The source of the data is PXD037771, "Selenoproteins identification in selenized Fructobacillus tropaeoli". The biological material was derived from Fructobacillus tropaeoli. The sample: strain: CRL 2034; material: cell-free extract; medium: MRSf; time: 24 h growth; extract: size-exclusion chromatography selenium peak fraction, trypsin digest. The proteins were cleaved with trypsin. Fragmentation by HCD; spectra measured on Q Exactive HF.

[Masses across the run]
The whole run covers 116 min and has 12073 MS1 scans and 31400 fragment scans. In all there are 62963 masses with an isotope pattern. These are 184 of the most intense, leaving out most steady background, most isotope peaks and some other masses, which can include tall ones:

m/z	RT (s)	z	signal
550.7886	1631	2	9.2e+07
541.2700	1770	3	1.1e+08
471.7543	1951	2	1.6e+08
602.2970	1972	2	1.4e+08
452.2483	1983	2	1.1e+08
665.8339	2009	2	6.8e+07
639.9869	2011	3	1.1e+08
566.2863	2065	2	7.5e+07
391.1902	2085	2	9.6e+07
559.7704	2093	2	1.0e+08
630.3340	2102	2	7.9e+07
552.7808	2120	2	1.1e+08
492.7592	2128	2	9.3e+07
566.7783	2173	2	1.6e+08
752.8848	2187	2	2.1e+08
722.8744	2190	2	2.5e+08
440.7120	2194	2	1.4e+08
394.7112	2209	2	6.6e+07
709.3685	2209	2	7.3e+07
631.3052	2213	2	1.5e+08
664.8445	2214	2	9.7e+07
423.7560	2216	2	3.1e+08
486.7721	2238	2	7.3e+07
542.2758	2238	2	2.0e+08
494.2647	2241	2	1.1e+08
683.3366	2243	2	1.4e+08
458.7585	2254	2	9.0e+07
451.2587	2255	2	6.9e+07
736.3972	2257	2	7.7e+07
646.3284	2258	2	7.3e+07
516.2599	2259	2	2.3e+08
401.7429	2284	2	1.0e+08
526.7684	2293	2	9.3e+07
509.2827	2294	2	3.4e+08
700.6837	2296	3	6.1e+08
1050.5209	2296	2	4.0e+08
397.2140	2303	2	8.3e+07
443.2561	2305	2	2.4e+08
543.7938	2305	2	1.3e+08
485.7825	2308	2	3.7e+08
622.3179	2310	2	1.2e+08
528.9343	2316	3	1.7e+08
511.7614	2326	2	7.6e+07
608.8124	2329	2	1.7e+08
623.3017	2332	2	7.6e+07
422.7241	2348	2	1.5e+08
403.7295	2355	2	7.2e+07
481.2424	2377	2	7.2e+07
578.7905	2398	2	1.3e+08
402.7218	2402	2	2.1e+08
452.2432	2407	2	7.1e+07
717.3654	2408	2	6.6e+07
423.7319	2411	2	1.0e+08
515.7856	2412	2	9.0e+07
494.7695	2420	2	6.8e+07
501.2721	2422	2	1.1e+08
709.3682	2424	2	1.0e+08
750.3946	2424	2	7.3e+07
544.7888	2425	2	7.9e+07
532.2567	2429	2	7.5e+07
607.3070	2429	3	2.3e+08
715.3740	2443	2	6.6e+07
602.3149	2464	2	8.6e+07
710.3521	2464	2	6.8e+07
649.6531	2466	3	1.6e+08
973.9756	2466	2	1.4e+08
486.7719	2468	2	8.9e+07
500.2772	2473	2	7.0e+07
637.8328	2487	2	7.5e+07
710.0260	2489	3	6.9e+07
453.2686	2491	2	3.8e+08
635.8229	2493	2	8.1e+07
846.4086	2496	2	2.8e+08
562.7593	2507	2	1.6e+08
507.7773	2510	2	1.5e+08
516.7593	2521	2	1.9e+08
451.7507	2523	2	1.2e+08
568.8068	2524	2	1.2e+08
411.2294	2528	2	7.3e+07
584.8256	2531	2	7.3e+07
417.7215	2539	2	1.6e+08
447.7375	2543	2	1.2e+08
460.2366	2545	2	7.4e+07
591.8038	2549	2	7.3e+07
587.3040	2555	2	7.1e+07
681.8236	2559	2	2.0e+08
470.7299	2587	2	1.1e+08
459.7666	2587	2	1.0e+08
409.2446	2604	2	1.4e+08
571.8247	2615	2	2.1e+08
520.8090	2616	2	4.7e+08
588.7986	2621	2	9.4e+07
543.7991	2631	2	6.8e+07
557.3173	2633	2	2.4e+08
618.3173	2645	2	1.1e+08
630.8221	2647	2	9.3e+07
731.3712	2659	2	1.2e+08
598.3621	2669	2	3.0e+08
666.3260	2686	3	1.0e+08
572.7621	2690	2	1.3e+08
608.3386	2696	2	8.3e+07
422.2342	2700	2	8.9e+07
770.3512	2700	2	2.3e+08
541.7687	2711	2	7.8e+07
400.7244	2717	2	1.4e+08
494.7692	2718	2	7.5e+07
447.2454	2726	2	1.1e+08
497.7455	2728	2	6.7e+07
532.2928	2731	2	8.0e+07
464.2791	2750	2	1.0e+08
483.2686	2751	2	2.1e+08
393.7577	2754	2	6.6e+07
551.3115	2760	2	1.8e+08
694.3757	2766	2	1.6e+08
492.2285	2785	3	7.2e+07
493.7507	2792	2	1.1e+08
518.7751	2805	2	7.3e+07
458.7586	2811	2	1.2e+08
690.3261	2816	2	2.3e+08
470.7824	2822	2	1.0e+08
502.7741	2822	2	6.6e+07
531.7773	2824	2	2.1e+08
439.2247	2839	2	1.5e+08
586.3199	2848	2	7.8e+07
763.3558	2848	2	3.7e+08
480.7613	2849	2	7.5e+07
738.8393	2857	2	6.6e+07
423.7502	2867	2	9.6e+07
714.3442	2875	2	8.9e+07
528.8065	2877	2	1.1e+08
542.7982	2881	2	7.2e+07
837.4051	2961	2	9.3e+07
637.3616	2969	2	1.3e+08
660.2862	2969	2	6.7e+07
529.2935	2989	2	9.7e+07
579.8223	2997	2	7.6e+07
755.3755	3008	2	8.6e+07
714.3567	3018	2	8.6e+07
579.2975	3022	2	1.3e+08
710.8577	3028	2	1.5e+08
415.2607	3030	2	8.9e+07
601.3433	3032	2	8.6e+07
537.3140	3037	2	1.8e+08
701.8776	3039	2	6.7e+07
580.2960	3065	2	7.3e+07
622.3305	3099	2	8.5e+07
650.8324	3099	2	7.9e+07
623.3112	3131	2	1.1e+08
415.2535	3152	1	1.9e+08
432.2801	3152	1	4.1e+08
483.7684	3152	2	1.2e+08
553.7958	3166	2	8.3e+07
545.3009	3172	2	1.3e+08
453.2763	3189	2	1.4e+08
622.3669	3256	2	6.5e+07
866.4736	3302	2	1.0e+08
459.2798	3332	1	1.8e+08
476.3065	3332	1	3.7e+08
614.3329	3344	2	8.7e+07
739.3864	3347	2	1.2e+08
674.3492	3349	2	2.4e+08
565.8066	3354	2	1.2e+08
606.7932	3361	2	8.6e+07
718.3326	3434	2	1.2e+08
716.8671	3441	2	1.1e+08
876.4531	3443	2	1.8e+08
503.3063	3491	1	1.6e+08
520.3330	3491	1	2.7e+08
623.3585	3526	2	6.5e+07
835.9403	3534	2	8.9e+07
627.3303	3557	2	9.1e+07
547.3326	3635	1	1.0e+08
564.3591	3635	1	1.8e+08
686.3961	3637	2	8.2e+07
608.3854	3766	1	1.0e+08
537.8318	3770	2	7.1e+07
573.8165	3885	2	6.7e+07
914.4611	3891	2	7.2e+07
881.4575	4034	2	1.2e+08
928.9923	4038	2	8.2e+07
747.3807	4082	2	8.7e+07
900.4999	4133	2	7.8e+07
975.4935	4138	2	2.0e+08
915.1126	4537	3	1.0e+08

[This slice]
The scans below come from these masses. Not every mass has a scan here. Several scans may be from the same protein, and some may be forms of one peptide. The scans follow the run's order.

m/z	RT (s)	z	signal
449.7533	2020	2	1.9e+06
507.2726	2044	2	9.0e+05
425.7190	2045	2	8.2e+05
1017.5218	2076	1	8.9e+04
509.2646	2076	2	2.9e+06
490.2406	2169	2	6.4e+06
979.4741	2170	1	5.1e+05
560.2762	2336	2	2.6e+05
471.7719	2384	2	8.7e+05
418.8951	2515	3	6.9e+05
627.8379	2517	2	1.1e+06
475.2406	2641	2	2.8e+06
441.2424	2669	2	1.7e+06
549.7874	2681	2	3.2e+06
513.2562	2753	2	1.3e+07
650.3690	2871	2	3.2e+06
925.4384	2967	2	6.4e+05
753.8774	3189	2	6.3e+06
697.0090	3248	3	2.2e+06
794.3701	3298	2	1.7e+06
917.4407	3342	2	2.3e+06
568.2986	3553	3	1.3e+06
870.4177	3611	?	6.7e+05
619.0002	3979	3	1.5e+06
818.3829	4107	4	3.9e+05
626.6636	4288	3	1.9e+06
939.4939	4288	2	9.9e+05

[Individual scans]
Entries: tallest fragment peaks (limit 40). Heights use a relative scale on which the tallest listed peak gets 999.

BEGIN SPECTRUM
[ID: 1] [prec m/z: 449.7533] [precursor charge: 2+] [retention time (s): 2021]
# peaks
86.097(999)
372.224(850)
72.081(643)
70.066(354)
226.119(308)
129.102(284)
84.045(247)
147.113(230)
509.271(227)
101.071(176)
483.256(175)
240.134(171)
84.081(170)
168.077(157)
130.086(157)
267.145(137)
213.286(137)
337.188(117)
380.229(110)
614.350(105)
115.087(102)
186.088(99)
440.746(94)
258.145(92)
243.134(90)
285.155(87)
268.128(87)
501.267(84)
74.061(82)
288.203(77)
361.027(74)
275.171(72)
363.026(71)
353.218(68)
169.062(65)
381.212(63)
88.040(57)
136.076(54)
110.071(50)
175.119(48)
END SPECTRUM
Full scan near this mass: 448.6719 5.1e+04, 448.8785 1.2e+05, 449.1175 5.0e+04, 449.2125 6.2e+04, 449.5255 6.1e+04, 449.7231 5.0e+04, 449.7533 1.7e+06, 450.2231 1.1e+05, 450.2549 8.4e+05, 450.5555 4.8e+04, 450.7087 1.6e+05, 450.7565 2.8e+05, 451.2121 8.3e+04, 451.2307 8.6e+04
Proposed sequence: QGVLEPQK, 99%
Protein: Probable potassium transport system protein Kup (kup, A0A3F3H1F0)
Fragment ions: {"147.113": "y1+", "275.171": "y2+", "372.224": "y3+", "501.267": "y4+", "614.350": "y5+", "186.088": "b2+", "285.155": "b3+", "129.102": "y1-H2O+", "130.086": "y1-NH3+", "258.145": "y2-NH3+", "483.256": "y4-H2O+", "168.077": "b2-H2O+", "169.062": "b2-NH3+", "267.145": "b3-H2O+", "268.128": "b3-NH3+", "380.229": "b4-H2O+", "381.212": "b4-NH3+", "509.271": "b5-H2O+", "101.071": "a1+", "440.746": "prec-H2O++", "226.119": "int PQ", "243.134": "int LE", "70.066": "immonium P", "72.081": "immonium V", "84.045": "immonium E-H2O", "84.081": "immonium K-NH3", "86.097": "immonium L/I"}

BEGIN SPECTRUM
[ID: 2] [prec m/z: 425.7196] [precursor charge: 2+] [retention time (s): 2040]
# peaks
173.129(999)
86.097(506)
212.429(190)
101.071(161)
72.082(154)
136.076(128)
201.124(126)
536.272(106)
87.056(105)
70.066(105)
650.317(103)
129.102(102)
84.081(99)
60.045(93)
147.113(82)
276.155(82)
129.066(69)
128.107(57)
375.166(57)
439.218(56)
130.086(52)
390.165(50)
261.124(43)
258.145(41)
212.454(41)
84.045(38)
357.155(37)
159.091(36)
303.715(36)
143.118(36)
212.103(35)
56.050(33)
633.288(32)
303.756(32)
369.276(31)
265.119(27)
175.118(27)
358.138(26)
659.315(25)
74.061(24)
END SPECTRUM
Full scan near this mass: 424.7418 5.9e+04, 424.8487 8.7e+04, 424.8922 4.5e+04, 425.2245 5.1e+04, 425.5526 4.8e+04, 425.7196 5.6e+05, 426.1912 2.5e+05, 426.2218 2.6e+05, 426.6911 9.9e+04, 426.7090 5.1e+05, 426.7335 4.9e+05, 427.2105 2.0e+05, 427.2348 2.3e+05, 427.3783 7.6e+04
Proposed sequence: SINPYEK, 99%
Protein: Probable potassium transport system protein Kup (kup, A0A3F3H1F0)
Fragment ions: {"147.113": "y1+", "276.155": "y2+", "439.218": "y3+", "536.272": "y4+", "650.317": "y5+", "201.124": "b2+", "129.102": "y1-H2O+", "130.086": "y1-NH3+", "258.145": "y2-H2O+", "633.288": "y5-NH3+", "60.045": "a1+", "173.129": "a2+", "212.103": "int NP", "261.124": "int PY", "375.166": "int NPY", "390.165": "int PYE", "70.066": "immonium P", "84.045": "immonium E-H2O", "84.081": "immonium K-NH3", "86.097": "immonium L/I", "87.056": "immonium N", "136.076": "immonium Y"}

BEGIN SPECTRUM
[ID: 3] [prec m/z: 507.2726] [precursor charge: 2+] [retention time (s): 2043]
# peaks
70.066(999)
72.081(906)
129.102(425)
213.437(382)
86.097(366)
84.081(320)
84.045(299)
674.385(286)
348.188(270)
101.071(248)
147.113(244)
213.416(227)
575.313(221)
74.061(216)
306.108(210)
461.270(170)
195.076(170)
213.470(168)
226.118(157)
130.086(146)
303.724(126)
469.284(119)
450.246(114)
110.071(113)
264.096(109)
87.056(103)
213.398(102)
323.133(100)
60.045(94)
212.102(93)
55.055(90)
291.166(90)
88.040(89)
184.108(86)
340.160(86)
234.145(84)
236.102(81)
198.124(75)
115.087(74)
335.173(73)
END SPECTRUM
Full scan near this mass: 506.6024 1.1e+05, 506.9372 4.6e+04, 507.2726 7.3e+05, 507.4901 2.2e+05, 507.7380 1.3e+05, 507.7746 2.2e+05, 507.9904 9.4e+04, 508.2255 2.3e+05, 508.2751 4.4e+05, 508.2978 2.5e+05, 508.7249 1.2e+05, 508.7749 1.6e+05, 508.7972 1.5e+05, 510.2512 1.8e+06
Proposed sequence: NPQVNLGGSK, 99%
Protein: Contains Zn-binding and two AraC-type DNA-binding domains (AdaA) (FTRO_0041380, A0A3F3H387)
Fragment ions: {"147.113": "y1+", "234.145": "y2+", "291.166": "y3+", "348.188": "y4+", "461.270": "y5+", "575.313": "y6+", "674.385": "y7+", "450.246": "y9++", "212.102": "b2+", "340.160": "b3+", "129.102": "y1-H2O+", "130.086": "y1-NH3+", "195.076": "b2-NH3+", "323.133": "b3-NH3+", "87.056": "a1+", "184.108": "a2+", "198.124": "int PQ-CO", "226.118": "int PQ", "60.045": "immonium S", "70.066": "immonium P", "72.081": "immonium V", "84.045": "immonium Q-NH3", "84.081": "immonium K-NH3", "86.097": "immonium L/I", "101.071": "immonium Q"}

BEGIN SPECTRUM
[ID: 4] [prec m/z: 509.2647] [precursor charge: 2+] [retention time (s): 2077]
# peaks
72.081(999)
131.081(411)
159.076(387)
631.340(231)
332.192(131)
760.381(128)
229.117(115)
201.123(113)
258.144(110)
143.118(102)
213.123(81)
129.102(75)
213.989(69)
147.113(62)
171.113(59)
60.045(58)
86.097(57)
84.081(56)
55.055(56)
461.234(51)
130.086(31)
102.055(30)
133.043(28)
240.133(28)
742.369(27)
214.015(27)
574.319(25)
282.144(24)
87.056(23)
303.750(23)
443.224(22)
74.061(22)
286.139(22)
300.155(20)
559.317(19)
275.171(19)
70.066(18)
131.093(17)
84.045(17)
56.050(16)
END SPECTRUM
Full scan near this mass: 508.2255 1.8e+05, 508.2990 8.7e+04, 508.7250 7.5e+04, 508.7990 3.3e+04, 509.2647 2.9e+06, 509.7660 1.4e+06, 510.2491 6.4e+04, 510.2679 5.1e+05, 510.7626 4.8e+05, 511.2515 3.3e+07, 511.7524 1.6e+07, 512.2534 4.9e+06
Proposed sequence: SAVEGLEGQK, 99%
Protein: Probable potassium transport system protein Kup (kup, A0A3F3H1F0)
Fragment ions: {"147.113": "y1+", "275.171": "y2+", "332.192": "y3+", "461.234": "y4+", "574.319": "y5+", "631.340": "y6+", "760.381": "y7+", "159.076": "b2+", "258.144": "b3+", "129.102": "y1-H2O+", "130.086": "y1-NH3+", "443.224": "y4-H2O+", "742.369": "y7-H2O+", "240.133": "b3-H2O+", "60.045": "a1+", "131.081": "a2+", "143.118": "int AV-CO", "171.113": "int AV", "201.123": "int VE-CO", "229.117": "int VE", "282.144": "int AVE-H2O", "286.139": "int VEG", "300.155": "int AVE", "72.081": "immonium V", "84.045": "immonium E-H2O", "84.081": "immonium K-NH3", "86.097": "immonium L/I", "102.055": "immonium E"}

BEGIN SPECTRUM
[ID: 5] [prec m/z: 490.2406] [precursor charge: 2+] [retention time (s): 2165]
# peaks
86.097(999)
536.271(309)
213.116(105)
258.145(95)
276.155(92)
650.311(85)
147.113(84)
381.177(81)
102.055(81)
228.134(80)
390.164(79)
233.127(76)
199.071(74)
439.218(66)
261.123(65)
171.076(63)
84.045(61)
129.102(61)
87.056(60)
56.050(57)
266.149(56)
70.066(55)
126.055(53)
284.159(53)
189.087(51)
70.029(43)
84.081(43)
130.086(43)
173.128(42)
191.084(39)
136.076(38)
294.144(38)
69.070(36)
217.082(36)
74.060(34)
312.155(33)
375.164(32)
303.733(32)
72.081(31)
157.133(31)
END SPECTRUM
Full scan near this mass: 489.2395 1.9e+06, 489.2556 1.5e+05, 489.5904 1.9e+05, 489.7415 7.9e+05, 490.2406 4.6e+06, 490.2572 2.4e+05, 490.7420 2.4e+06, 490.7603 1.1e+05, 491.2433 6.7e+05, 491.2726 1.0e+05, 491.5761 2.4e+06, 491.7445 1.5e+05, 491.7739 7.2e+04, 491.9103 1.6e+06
Relative to scan 2, the neutral mass is about 129.04 Da heavier. Recurring here: scan 2's y1+, y2+, y3+, y4+ and y5+.
Proposed sequence: ESINPYEK, 99%
Protein: Probable potassium transport system protein Kup (kup, A0A3F3H1F0)
Fragment ions: {"147.113": "y1+", "276.155": "y2+", "439.218": "y3+", "536.271": "y4+", "650.311": "y5+", "217.082": "b2+", "129.102": "y1-H2O+", "130.086": "y1-NH3+", "258.145": "y2-H2O+", "199.071": "b2-H2O+", "312.155": "b3-H2O+", "102.055": "a1+", "189.087": "a2+", "228.134": "int IN", "233.127": "int PY-CO", "261.123": "int PY", "375.164": "int NPY", "390.164": "int PYE", "70.066": "immonium P", "84.045": "immonium E-H2O", "84.081": "immonium K-NH3", "86.097": "immonium L/I", "87.056": "immonium N", "136.076": "immonium Y"}

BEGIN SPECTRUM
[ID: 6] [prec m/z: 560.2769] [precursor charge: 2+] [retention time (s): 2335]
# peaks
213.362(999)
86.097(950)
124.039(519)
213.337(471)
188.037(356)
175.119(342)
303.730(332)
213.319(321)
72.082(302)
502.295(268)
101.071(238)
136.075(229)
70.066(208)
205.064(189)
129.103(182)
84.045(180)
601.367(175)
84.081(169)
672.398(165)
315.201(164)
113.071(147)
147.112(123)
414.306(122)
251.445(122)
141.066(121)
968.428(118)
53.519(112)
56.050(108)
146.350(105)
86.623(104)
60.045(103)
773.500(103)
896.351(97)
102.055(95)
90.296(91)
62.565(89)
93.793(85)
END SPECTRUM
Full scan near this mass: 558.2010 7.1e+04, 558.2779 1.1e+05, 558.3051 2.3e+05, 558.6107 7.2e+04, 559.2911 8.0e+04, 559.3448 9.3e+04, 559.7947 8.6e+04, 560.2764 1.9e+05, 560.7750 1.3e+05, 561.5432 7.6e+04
Proposed sequence: GM[+15.9949]DQAVLVDR, 99%
Protein: 16S rRNA G966 N2-methylase RsmD (RsmD) (FTRO_0030370, A0A3F3H257)
Fragment ions: {"175.119": "y1+", "502.295": "y4+", "601.367": "y5+", "672.398": "y6+", "205.064": "b2+", "141.066": "b2-CH4SO+", "72.082": "immonium V", "84.045": "immonium Q-NH3", "86.097": "immonium L/I", "101.071": "immonium Q"}

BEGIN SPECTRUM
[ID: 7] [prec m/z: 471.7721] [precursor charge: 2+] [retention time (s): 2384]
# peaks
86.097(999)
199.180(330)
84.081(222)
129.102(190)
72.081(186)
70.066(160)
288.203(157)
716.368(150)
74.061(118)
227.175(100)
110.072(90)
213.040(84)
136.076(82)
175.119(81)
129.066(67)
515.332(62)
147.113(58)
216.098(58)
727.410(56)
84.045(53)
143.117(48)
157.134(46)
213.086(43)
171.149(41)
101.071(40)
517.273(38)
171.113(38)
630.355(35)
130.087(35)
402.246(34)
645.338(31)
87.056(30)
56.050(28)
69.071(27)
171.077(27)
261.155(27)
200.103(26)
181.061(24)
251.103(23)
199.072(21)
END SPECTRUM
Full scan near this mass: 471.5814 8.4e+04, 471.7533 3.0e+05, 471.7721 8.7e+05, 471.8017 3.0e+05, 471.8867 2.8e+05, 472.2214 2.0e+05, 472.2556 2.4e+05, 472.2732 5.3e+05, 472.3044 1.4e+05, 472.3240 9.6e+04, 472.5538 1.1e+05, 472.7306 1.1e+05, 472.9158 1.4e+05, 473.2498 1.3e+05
Proposed sequence: LIAQNDLR, 98%
Protein: Chorismate synthase (aroC, A0ABM9N069)
Fragment ions: {"175.119": "y1+", "288.203": "y2+", "517.273": "y4+", "716.368": "y6+", "227.175": "b2+", "199.180": "a2+", "200.103": "int AQ", "84.045": "immonium Q-NH3", "86.097": "immonium L/I", "87.056": "immonium N", "101.071": "immonium Q"}
Probably co-isolated: TNPDLLNR [z=2] - b2+ 216.098, y3+ 402.246, y4+ 515.332, y5+ 630.355, y6+ 727.410

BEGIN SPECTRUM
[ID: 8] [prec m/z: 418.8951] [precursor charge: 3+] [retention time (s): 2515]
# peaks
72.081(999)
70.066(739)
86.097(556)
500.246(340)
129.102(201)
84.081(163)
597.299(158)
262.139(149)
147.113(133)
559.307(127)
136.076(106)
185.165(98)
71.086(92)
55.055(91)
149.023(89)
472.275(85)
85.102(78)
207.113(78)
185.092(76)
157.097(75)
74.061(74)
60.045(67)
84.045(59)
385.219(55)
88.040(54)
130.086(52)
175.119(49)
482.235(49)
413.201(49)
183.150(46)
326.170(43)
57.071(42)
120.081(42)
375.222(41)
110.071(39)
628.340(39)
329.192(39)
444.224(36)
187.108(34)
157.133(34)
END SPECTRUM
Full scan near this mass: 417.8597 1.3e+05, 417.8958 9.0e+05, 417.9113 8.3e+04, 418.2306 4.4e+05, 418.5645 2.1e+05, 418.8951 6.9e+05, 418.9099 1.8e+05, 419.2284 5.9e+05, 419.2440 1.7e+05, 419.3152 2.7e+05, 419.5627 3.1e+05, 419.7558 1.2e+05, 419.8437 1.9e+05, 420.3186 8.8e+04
Proposed sequence: RIDDPVSPIDK, 99%
Protein: Probable potassium transport system protein Kup (kup, A0A3F3H1F0)
Fragment ions: {"147.113": "y1+", "74.061": "y1++", "262.139": "y2+", "375.222": "y3+", "472.275": "y4+", "559.307": "y5+", "385.219": "b3+", "500.246": "b4+", "597.299": "b5+", "129.102": "y1-H2O+", "130.086": "y1-NH3+", "482.235": "b4-H2O+", "157.097": "int SP-CO", "185.092": "int SP", "187.108": "int VS", "326.170": "int PID", "413.201": "int SPID", "60.045": "immonium S", "70.066": "immonium P", "72.081": "immonium V", "84.081": "immonium K-NH3", "86.097": "immonium L/I", "88.040": "immonium D"}

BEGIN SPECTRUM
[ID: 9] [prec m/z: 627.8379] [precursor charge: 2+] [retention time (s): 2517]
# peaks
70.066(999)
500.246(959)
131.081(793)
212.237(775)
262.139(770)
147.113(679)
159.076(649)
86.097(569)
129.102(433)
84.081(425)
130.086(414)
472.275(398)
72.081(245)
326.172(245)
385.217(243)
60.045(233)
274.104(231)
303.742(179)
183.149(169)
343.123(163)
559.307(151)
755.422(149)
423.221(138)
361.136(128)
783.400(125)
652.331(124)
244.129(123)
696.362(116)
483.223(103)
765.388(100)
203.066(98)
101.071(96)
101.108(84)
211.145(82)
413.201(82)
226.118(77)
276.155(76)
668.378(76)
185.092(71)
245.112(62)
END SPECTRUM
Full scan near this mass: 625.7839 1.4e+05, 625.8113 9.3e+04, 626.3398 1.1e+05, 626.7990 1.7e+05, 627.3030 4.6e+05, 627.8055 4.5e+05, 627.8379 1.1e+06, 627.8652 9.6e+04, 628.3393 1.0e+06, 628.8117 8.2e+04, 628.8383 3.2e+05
The same neutral mass as scan 8, at another charge and at about the same time. Shared peaks include scan 8's b3+, b4+, y1+, y2+, y4+ and y5+.
Proposed sequence: RIDDPVSPIDK, 99%
Protein: Probable potassium transport system protein Kup (kup, A0A3F3H1F0)
Fragment ions: {"147.113": "y1+", "262.139": "y2+", "472.275": "y4+", "559.307": "y5+", "755.422": "y7+", "385.217": "b3+", "500.246": "b4+", "696.362": "b6+", "783.400": "b7+", "129.102": "y1-H2O+", "130.086": "y1-NH3+", "244.129": "y2-H2O+", "245.112": "y2-NH3+", "483.223": "b4-NH3+", "765.388": "b7-H2O+", "183.149": "int PI-CO", "185.092": "int SP", "211.145": "int PI", "326.172": "int PID", "413.201": "int SPID", "60.045": "immonium S", "70.066": "immonium P", "72.081": "immonium V", "84.081": "immonium K-NH3", "86.097": "immonium L/I", "101.108": "immonium K"}
Probably co-isolated: SADSIQTQFEK [z=2] - b2+ 159.076, b3+ 274.104, y2+ 276.155, b4+ 361.136, y3+ 423.221, y5+ 652.331

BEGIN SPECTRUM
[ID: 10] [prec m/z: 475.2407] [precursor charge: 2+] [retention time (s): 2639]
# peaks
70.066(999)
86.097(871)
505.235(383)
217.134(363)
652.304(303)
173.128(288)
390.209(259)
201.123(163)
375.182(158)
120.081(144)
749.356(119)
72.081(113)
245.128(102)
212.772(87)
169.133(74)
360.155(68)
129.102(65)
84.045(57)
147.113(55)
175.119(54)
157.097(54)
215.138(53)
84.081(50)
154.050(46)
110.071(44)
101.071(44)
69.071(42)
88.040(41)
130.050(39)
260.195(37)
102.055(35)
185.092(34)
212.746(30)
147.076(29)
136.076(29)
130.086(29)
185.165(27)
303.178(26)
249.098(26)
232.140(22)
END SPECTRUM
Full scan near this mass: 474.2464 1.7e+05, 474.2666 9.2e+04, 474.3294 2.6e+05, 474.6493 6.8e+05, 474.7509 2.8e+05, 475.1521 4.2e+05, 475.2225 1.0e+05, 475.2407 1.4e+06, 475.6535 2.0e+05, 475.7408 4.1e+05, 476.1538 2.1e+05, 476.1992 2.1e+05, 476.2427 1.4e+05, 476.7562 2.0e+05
Proposed sequence: ISPFDSAGR, 99%
Protein: Peptide chain release factor 2 (prfB, A0A3F3H475)
Fragment ions: {"175.119": "y1+", "232.140": "y2+", "303.178": "y3+", "390.209": "y4+", "505.235": "y5+", "652.304": "y6+", "749.356": "y7+", "375.182": "y7++", "201.123": "b2+", "173.128": "a2+", "157.097": "int SP-CO", "185.092": "int SP", "217.134": "int PF-CO", "245.128": "int PF", "360.155": "int PFD", "70.066": "immonium P", "86.097": "immonium L/I", "88.040": "immonium D", "120.081": "immonium F"}

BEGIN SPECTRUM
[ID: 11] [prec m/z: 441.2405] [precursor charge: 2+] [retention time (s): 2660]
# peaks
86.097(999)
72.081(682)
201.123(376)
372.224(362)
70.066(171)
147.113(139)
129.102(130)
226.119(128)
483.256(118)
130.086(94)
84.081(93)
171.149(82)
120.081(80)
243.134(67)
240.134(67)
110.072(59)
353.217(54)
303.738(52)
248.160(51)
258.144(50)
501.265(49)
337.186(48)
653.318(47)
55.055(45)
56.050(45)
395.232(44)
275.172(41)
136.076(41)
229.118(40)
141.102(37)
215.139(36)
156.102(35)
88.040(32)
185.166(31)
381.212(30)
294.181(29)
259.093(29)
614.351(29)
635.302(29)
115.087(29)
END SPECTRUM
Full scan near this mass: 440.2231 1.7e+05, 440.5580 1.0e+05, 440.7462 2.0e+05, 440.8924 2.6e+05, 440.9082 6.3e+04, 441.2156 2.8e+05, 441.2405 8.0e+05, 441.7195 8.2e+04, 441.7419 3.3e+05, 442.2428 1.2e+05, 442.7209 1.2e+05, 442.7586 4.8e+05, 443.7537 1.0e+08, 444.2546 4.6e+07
Relative to scan 1, this peptide measures about 17.03 Da lighter. Shared peaks include scan 1's y1+, y2+, y3+, y4+ and y5+.
Proposed sequence: [-17.0265]-QGVLEPQK, 99%
Protein: Probable potassium transport system protein Kup (kup, A0A3F3H1F0)
Fragment ions: {"147.113": "y1+", "275.172": "y2+", "372.224": "y3+", "501.265": "y4+", "614.351": "y5+", "381.212": "b4+", "129.102": "y1-H2O+", "130.086": "y1-NH3+", "258.144": "y2-NH3+", "483.256": "y4-H2O+", "240.134": "a3+", "353.217": "a4+", "215.139": "int LE-CO", "226.119": "int PQ", "243.134": "int LE", "70.066": "immonium P", "72.081": "immonium V", "84.081": "immonium K-NH3", "86.097": "immonium L/I"}

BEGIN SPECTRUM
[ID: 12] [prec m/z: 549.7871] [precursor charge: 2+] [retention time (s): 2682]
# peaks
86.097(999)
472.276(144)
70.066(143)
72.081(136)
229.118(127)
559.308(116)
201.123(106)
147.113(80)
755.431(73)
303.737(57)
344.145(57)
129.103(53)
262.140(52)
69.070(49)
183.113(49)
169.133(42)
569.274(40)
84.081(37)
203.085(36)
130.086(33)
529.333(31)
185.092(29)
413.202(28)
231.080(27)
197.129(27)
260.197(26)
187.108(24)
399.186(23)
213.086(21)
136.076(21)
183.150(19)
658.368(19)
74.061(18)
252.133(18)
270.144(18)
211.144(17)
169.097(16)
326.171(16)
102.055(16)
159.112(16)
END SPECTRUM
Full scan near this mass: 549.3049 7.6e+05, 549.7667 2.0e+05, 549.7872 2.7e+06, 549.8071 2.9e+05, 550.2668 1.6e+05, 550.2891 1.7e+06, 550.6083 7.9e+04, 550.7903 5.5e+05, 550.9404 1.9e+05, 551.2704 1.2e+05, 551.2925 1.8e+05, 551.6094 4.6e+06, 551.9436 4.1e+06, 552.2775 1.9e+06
Relative to scan 9, this peptide measures about 156.10 Da lighter. Shared peaks include scan 9's y1+, y2+, y4+, y5+ and y7+. Moved by the same mass: that scan's b3+ to 229.118 (b2+ here), b4+ to 344.145 (b3+ here).
Proposed sequence: IDDPVSPIDK, 99%
Protein: Probable potassium transport system protein Kup (kup, A0A3F3H1F0)
Fragment ions: {"147.113": "y1+", "262.140": "y2+", "472.276": "y4+", "559.308": "y5+", "755.431": "y7+", "229.118": "b2+", "344.145": "b3+", "129.103": "y1-H2O+", "130.086": "y1-NH3+", "201.123": "a2+", "159.112": "int VS-CO", "169.097": "int VS-H2O", "169.133": "int PV-CO", "183.150": "int PI-CO", "185.092": "int SP", "187.108": "int VS", "197.129": "int PV", "211.144": "int PI", "213.086": "int DP", "326.171": "int PID", "399.186": "int DPVS", "413.202": "int SPID", "70.066": "immonium P", "72.081": "immonium V", "84.081": "immonium K-NH3", "86.097": "immonium L/I"}

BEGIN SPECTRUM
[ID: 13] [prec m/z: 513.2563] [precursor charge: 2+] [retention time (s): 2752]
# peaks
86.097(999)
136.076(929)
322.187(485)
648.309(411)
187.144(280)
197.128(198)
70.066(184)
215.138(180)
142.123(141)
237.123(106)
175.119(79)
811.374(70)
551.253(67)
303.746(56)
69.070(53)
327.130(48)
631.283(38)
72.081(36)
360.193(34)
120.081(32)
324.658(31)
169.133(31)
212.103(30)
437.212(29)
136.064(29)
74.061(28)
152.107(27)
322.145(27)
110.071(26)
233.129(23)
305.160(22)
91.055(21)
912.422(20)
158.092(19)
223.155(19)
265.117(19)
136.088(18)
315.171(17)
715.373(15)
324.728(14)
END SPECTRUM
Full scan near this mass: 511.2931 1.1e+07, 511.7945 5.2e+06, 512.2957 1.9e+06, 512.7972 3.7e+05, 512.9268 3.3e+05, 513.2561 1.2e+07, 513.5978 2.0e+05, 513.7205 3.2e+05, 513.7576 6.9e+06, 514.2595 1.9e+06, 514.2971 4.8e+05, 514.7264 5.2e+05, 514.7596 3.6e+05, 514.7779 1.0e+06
Proposed sequence: ITYPNDFR, 99%
Protein: Probable potassium transport system protein Kup (kup, A0A3F3H1F0)
Fragment ions: {"175.119": "y1+", "322.187": "y2+", "437.212": "y3+", "551.253": "y4+", "648.309": "y5+", "324.658": "y5++", "811.374": "y6+", "912.422": "y7+", "215.138": "b2+", "158.092": "y1-NH3+", "305.160": "y2-NH3+", "631.283": "y5-NH3+", "197.128": "b2-H2O+", "360.193": "b3-H2O+", "187.144": "a2+", "212.103": "int PN", "237.123": "int TY-CO", "265.117": "int TY", "327.130": "int PND", "70.066": "immonium P", "74.061": "immonium T", "86.097": "immonium L/I", "120.081": "immonium F", "136.076": "immonium Y"}

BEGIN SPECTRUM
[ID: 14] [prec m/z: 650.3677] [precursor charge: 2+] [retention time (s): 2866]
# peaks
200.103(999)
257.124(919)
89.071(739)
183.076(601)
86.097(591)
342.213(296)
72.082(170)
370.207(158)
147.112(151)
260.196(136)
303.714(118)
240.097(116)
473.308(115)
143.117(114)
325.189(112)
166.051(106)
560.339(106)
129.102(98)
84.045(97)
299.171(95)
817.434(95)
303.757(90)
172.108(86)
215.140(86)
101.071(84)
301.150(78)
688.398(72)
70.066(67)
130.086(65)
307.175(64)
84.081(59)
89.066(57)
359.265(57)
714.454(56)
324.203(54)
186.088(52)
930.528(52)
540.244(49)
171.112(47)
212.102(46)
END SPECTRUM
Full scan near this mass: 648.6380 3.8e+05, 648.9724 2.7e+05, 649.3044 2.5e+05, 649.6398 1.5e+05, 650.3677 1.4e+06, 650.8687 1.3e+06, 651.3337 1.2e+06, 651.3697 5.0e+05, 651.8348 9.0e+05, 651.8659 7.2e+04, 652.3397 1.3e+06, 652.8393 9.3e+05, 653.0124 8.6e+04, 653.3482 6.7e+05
Proposed sequence: AQGIIEQSNVLK, 99%
Protein: Peptide chain release factor 2 (prfB, A0A3F3H475)
Fragment ions: {"147.112": "y1+", "260.196": "y2+", "359.265": "y3+", "473.308": "y4+", "560.339": "y5+", "688.398": "y6+", "817.434": "y7+", "930.528": "y8+", "200.103": "b2+", "257.124": "b3+", "370.207": "b4+", "129.102": "y1-H2O+", "130.086": "y1-NH3+", "183.076": "b2-NH3+", "240.097": "b3-NH3+", "172.108": "a2+", "342.213": "a4+", "143.117": "int GI-CO", "171.112": "int GI", "186.088": "int QG", "299.171": "int QGI", "301.150": "int SNV", "72.082": "immonium V", "84.045": "immonium E-H2O", "84.081": "immonium K-NH3", "86.097": "immonium L/I", "101.071": "immonium Q"}

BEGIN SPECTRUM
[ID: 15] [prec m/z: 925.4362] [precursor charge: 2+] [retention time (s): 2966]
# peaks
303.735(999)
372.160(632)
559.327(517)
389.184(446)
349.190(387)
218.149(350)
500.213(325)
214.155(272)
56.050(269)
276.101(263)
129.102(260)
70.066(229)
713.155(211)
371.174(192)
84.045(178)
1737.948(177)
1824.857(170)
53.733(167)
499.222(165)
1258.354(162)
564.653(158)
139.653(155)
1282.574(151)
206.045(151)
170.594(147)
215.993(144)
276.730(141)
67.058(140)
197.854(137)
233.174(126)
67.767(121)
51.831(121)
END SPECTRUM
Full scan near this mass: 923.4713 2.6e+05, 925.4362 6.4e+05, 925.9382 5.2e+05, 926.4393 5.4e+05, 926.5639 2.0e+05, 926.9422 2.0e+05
Proposed sequence: QLM[+15.9949]QLSNDSEEPLMAK, 90%
Protein: Probable potassium transport system protein Kup (kup, A0A3F3H1F0)
Fragment ions: {"218.149": "y2+", "349.190": "y3+", "559.327": "y5+", "389.184": "b3+", "129.102": "y1-H2O+", "371.174": "b3-H2O+", "372.160": "b3-NH3+", "500.213": "b4-NH3+", "214.155": "a2+", "276.101": "int M[+15.9949]Q", "70.066": "immonium P", "84.045": "immonium E-H2O"}

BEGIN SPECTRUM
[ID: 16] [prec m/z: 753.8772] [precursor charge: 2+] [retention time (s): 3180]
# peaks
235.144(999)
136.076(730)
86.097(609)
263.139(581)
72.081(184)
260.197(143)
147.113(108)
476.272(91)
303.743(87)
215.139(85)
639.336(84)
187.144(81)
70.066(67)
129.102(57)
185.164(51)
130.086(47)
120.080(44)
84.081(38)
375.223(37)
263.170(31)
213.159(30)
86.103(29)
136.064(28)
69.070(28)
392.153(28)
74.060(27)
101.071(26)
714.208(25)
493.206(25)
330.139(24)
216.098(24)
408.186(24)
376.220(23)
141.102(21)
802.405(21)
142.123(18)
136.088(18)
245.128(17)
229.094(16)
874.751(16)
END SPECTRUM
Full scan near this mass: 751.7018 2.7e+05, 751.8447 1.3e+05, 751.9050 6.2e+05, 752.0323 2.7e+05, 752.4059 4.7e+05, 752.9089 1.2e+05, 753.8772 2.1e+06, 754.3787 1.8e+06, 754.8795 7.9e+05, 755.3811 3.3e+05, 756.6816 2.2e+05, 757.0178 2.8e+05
Proposed sequence: YVITNNYYTDLK, 99%
Protein: Probable potassium transport system protein Kup (kup, A0A3F3H1F0)
Fragment ions: {"147.113": "y1+", "260.197": "y2+", "375.223": "y3+", "476.272": "y4+", "639.336": "y5+", "802.405": "y6+", "263.139": "b2+", "376.220": "b3+", "129.102": "y1-H2O+", "130.086": "y1-NH3+", "245.128": "b2-H2O+", "235.144": "a2+", "185.164": "int VI-CO", "187.144": "int IT-CO", "213.159": "int VI", "215.139": "int IT", "216.098": "int TN", "229.094": "int NN", "330.139": "int TNN", "392.153": "int NNY", "493.206": "int TNNY", "72.081": "immonium V", "74.060": "immonium T", "84.081": "immonium K-NH3", "86.097": "immonium L/I", "136.076": "immonium Y"}

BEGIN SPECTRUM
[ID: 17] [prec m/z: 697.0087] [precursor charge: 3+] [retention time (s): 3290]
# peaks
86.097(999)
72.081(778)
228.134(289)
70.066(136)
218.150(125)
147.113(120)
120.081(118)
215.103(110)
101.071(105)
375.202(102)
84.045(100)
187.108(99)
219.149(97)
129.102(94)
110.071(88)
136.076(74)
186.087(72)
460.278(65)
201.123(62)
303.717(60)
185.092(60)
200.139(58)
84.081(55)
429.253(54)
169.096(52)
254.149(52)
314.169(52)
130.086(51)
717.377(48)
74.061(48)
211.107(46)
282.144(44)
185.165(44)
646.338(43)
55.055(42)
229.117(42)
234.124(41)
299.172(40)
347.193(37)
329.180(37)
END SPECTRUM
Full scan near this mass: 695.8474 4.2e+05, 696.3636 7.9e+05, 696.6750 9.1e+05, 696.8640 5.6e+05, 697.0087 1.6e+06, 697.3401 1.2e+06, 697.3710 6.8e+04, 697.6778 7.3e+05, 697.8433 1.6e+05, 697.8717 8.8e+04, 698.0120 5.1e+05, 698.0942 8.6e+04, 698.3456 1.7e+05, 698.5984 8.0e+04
Proposed sequence: QGISM[+15.9949]HMQTLVEAADLEAK picked at isotope +1, 85%
Protein: Or a related oxidoreductase (FadH2) (R53137_KAKDMLNK_00078, A0ABN9YIA0)
Fragment ions: {"147.113": "y1+", "74.061": "y1++", "218.150": "y2+", "347.193": "y3+", "460.278": "y4+", "646.338": "y6+", "717.377": "y7+", "186.087": "b2+", "299.172": "b3+", "129.102": "y1-H2O+", "130.086": "y1-NH3+", "200.139": "y2-H2O+", "201.123": "y2-NH3+", "329.180": "y3-H2O+", "282.144": "b3-NH3+", "101.071": "a1+", "211.107": "int VE-H2O", "229.117": "int VE", "314.169": "int LEA", "72.081": "immonium V", "84.045": "immonium E-H2O", "84.081": "immonium K-NH3", "86.097": "immonium L/I", "110.071": "immonium H"}

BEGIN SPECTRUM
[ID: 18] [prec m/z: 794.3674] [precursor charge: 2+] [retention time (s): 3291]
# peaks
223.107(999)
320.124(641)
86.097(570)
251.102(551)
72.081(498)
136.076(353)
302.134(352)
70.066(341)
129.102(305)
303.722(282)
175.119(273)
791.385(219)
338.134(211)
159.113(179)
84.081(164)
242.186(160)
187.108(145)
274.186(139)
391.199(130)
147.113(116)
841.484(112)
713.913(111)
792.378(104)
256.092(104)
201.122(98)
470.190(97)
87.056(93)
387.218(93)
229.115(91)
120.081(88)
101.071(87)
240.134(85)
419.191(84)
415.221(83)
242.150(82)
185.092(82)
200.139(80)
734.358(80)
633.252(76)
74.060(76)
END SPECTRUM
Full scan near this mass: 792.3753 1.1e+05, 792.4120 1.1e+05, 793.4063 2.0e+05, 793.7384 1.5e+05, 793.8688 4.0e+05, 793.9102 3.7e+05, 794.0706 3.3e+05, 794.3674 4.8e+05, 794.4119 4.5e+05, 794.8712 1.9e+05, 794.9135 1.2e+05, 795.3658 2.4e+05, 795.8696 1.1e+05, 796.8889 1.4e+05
Proposed sequence: SYSVDLMGSQNMVR picked at isotope +1, 70%
Protein: Probable potassium transport system protein Kup (kup, A0A3F3H1F0), if the peptide is right
Fragment ions: {"175.119": "y1+", "274.186": "y2+", "734.358": "y6+", "791.385": "y7+", "251.102": "b2+", "338.134": "b3+", "387.218": "y3-H2O+", "320.124": "b3-H2O+", "419.191": "b4-H2O+", "223.107": "a2+", "159.113": "int SV-CO", "187.108": "int SV", "302.134": "int SVD", "415.221": "int SVDL", "72.081": "immonium V", "86.097": "immonium L/I", "87.056": "immonium N", "101.071": "immonium Q", "136.076": "immonium Y"}

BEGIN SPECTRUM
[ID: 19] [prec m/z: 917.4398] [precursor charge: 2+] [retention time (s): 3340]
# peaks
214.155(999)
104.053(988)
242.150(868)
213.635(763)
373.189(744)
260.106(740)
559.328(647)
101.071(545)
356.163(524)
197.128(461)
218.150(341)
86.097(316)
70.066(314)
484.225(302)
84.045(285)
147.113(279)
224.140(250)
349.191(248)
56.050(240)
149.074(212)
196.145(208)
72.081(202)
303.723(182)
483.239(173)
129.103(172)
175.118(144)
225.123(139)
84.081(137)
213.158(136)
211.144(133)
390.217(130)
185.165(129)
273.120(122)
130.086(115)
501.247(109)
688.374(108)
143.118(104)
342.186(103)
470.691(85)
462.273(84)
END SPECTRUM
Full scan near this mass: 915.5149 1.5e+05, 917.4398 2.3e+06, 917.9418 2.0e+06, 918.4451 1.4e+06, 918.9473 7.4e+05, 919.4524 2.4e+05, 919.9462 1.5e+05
Against scan 15, the neutral mass is about 15.99 Da lighter. Recurring here: that scan's y2+, y3+ and y5+. Shifted by that mass: scan 15's b3+ to 373.189.
Proposed sequence: QLMQLSNDSEEPLMAK, 99%
Protein: Probable potassium transport system protein Kup (kup, A0A3F3H1F0)
Fragment ions: {"147.113": "y1+", "218.150": "y2+", "349.191": "y3+", "462.273": "y4+", "559.328": "y5+", "688.374": "y6+", "242.150": "b2+", "373.189": "b3+", "501.247": "b4+", "129.103": "y1-H2O+", "130.086": "y1-NH3+", "224.140": "b2-H2O+", "225.123": "b2-NH3+", "356.163": "b3-NH3+", "483.239": "b4-H2O+", "484.225": "b4-NH3+", "101.071": "a1+", "214.155": "a2+", "211.144": "int PL", "260.106": "int MQ", "342.186": "int PLM", "70.066": "immonium P", "84.045": "immonium E-H2O", "84.081": "immonium K-NH3", "86.097": "immonium L/I", "104.053": "immonium M"}

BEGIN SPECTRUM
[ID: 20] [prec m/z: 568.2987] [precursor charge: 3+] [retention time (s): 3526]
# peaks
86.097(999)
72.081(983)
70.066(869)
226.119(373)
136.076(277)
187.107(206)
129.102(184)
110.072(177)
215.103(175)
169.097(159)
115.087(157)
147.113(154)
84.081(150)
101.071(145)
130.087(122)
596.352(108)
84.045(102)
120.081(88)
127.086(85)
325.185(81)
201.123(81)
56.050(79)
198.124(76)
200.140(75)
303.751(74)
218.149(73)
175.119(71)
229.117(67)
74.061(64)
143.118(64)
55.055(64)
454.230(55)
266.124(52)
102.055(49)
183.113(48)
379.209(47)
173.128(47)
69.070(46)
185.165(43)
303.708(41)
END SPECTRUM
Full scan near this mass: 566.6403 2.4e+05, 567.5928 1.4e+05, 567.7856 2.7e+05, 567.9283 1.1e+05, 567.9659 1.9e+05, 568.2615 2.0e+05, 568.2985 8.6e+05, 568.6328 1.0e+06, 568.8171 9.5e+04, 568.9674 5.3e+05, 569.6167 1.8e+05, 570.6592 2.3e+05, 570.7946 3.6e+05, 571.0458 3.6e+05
Proposed sequence: VDPQVEYYIHQIAK, 90%
Protein: Probable potassium transport system protein Kup (kup, A0A3F3H1F0)
Fragment ions: {"147.113": "y1+", "74.061": "y1++", "218.149": "y2+", "596.352": "y5+", "215.103": "b2+", "129.102": "y1-H2O+", "130.087": "y1-NH3+", "200.140": "y2-H2O+", "201.123": "y2-NH3+", "187.107": "a2+", "198.124": "int PQ-CO", "226.119": "int PQ", "229.117": "int VE", "266.124": "int HQ", "325.185": "int PQV", "379.209": "int IHQ", "454.230": "int PQVE", "70.066": "immonium P", "72.081": "immonium V", "84.045": "immonium E-H2O", "84.081": "immonium K-NH3", "86.097": "immonium L/I", "101.071": "immonium Q", "102.055": "immonium E", "110.072": "immonium H", "136.076": "immonium Y"}

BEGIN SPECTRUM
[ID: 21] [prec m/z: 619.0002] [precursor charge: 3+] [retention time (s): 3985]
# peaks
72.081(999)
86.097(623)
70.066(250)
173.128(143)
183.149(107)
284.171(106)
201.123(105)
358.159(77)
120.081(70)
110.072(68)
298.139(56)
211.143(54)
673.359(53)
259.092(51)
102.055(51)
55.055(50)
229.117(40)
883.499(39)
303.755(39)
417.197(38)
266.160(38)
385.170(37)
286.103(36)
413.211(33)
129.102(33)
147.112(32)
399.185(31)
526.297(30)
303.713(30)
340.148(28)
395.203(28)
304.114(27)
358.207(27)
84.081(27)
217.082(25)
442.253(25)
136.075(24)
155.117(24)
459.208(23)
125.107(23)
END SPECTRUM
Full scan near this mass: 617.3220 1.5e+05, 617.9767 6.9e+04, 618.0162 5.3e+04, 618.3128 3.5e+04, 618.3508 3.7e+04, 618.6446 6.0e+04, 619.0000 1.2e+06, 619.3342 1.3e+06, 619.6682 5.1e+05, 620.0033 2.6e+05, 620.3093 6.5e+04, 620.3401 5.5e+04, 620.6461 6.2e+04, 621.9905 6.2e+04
Proposed sequence: LSDTVEEVVPLFIEHK, 99%
Protein: Probable potassium transport system protein Kup (kup, A0A3F3H1F0)
Fragment ions: {"147.112": "y1+", "284.171": "y2+", "413.211": "y3+", "526.297": "y4+", "673.359": "y5+", "883.499": "y7+", "442.253": "y7++", "201.123": "b2+", "417.197": "b4+", "129.102": "y1-H2O+", "266.160": "y2-H2O+", "395.203": "y3-H2O+", "298.139": "b3-H2O+", "399.185": "b4-H2O+", "173.128": "a2+", "183.149": "int PL-CO", "211.143": "int PL", "217.082": "int DT", "229.117": "int VE", "259.092": "int EE", "286.103": "int SDT-H2O", "304.114": "int SDT", "340.148": "int VEE-H2O", "358.159": "int VEE", "459.208": "int TVEE", "70.066": "immonium P", "72.081": "immonium V", "84.081": "immonium K-NH3", "86.097": "immonium L/I", "102.055": "immonium E", "110.072": "immonium H", "120.081": "immonium F"}

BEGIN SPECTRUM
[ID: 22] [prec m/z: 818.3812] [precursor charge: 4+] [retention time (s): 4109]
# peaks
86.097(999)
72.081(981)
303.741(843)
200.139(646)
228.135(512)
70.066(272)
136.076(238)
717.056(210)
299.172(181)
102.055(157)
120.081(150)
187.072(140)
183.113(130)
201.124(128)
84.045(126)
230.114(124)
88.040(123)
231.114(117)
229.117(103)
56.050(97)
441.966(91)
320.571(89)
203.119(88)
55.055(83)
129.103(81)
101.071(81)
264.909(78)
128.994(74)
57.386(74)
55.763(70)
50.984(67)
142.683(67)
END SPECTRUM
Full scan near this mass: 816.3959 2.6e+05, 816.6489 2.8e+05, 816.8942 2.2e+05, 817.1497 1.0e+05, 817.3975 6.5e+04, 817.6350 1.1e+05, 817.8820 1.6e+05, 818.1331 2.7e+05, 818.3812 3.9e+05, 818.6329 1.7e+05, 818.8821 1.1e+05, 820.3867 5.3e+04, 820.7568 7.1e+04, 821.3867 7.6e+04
Proposed sequence: unknown

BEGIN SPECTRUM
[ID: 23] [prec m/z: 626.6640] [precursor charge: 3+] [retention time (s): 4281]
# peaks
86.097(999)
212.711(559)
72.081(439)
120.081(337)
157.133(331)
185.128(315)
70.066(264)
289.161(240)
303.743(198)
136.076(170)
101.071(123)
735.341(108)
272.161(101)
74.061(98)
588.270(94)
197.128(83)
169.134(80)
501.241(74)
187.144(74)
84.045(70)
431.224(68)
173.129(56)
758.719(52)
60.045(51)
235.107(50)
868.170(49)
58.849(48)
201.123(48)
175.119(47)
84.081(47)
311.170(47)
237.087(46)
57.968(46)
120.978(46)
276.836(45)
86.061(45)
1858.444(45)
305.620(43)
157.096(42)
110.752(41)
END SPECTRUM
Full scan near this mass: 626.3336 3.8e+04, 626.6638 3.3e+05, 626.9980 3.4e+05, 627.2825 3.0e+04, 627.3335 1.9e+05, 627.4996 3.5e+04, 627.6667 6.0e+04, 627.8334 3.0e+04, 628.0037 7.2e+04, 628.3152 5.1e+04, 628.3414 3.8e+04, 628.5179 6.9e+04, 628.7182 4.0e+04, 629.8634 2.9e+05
Proposed sequence: ALSPVYAVQTLFSPDNR, 90%
Protein: Probable potassium transport system protein Kup (kup, A0A3F3H1F0)
Fragment ions: {"175.119": "y1+", "289.161": "y2+", "501.241": "y4+", "588.270": "y5+", "735.341": "y6+", "185.128": "b2+", "272.161": "b3+", "157.133": "a2+", "169.134": "int PV-CO", "173.129": "int LS-CO", "197.128": "int PV", "201.123": "int LS", "235.107": "int YA", "60.045": "immonium S", "70.066": "immonium P", "72.081": "immonium V", "74.061": "immonium T", "84.045": "immonium Q-NH3", "86.097": "immonium L/I", "101.071": "immonium Q", "120.081": "immonium F", "136.076": "immonium Y"}

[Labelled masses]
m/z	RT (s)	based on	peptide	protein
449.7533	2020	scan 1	QGVLEPQK	kup
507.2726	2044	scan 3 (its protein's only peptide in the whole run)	NPQVNLGGSK	Contains Zn-binding and two AraC-type DNA-binding domains (AdaA) (A0A3F3H387) (rests on one peptide)
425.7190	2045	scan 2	SINPYEK	kup
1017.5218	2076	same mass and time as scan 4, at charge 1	SAVEGLEGQK	kup
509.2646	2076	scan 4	SAVEGLEGQK	kup
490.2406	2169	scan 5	ESINPYEK	kup
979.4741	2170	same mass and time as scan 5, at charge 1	ESINPYEK	kup
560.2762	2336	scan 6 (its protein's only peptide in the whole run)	GM[+15.9949]DQAVLVDR	16S rRNA G966 N2-methylase RsmD (RsmD) (A0A3F3H257) (rests on one peptide)
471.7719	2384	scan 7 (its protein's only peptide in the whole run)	LIAQNDLR	aroC (rests on one peptide)
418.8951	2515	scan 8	RIDDPVSPIDK	kup
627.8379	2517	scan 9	RIDDPVSPIDK	kup
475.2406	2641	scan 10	ISPFDSAGR	prfB
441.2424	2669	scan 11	[-17.0265]-QGVLEPQK	kup
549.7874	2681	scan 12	IDDPVSPIDK	kup
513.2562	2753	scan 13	ITYPNDFR	kup
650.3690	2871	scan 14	AQGIIEQSNVLK	prfB
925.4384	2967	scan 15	QLM[+15.9949]QLSNDSEEPLMAK	kup
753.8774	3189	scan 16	YVITNNYYTDLK	kup
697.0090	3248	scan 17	QGISM[+15.9949]HMQTLVEAADLEAK picked at isotope +1	Or a related oxidoreductase (FadH2) (A0ABN9YIA0)
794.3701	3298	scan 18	SYSVDLMGSQNMVR picked at isotope +1 (uncertain)	kup, if the peptide is right
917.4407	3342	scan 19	QLMQLSNDSEEPLMAK	kup
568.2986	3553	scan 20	VDPQVEYYIHQIAK	kup
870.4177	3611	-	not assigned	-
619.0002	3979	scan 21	LSDTVEEVVPLFIEHK	kup
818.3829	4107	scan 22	not assigned	-
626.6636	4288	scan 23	ALSPVYAVQTLFSPDNR	kup
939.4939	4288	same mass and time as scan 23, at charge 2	ALSPVYAVQTLFSPDNR	kup

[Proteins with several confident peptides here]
- Scans 1, 2, 4, 5, 8, 9, 11, 12, 13, 15, 16, 19, 20, 21 and 23: 12 peptides of Probable potassium transport system protein Kup (kup, A0A3F3H1F0). These scans cover residues 124-133, 200-216, 331-338, 467-482, 522-529, 552-565, 570-577, 593-604, 638-653 and 676-686 of its 705 residues. Scan 18 may belong here too.
- Scans 10 and 14: 2 peptides of Peptide chain release factor 2 (prfB, A0A3F3H475). These scans cover residues 52-63 and 204-212 of its 372 residues.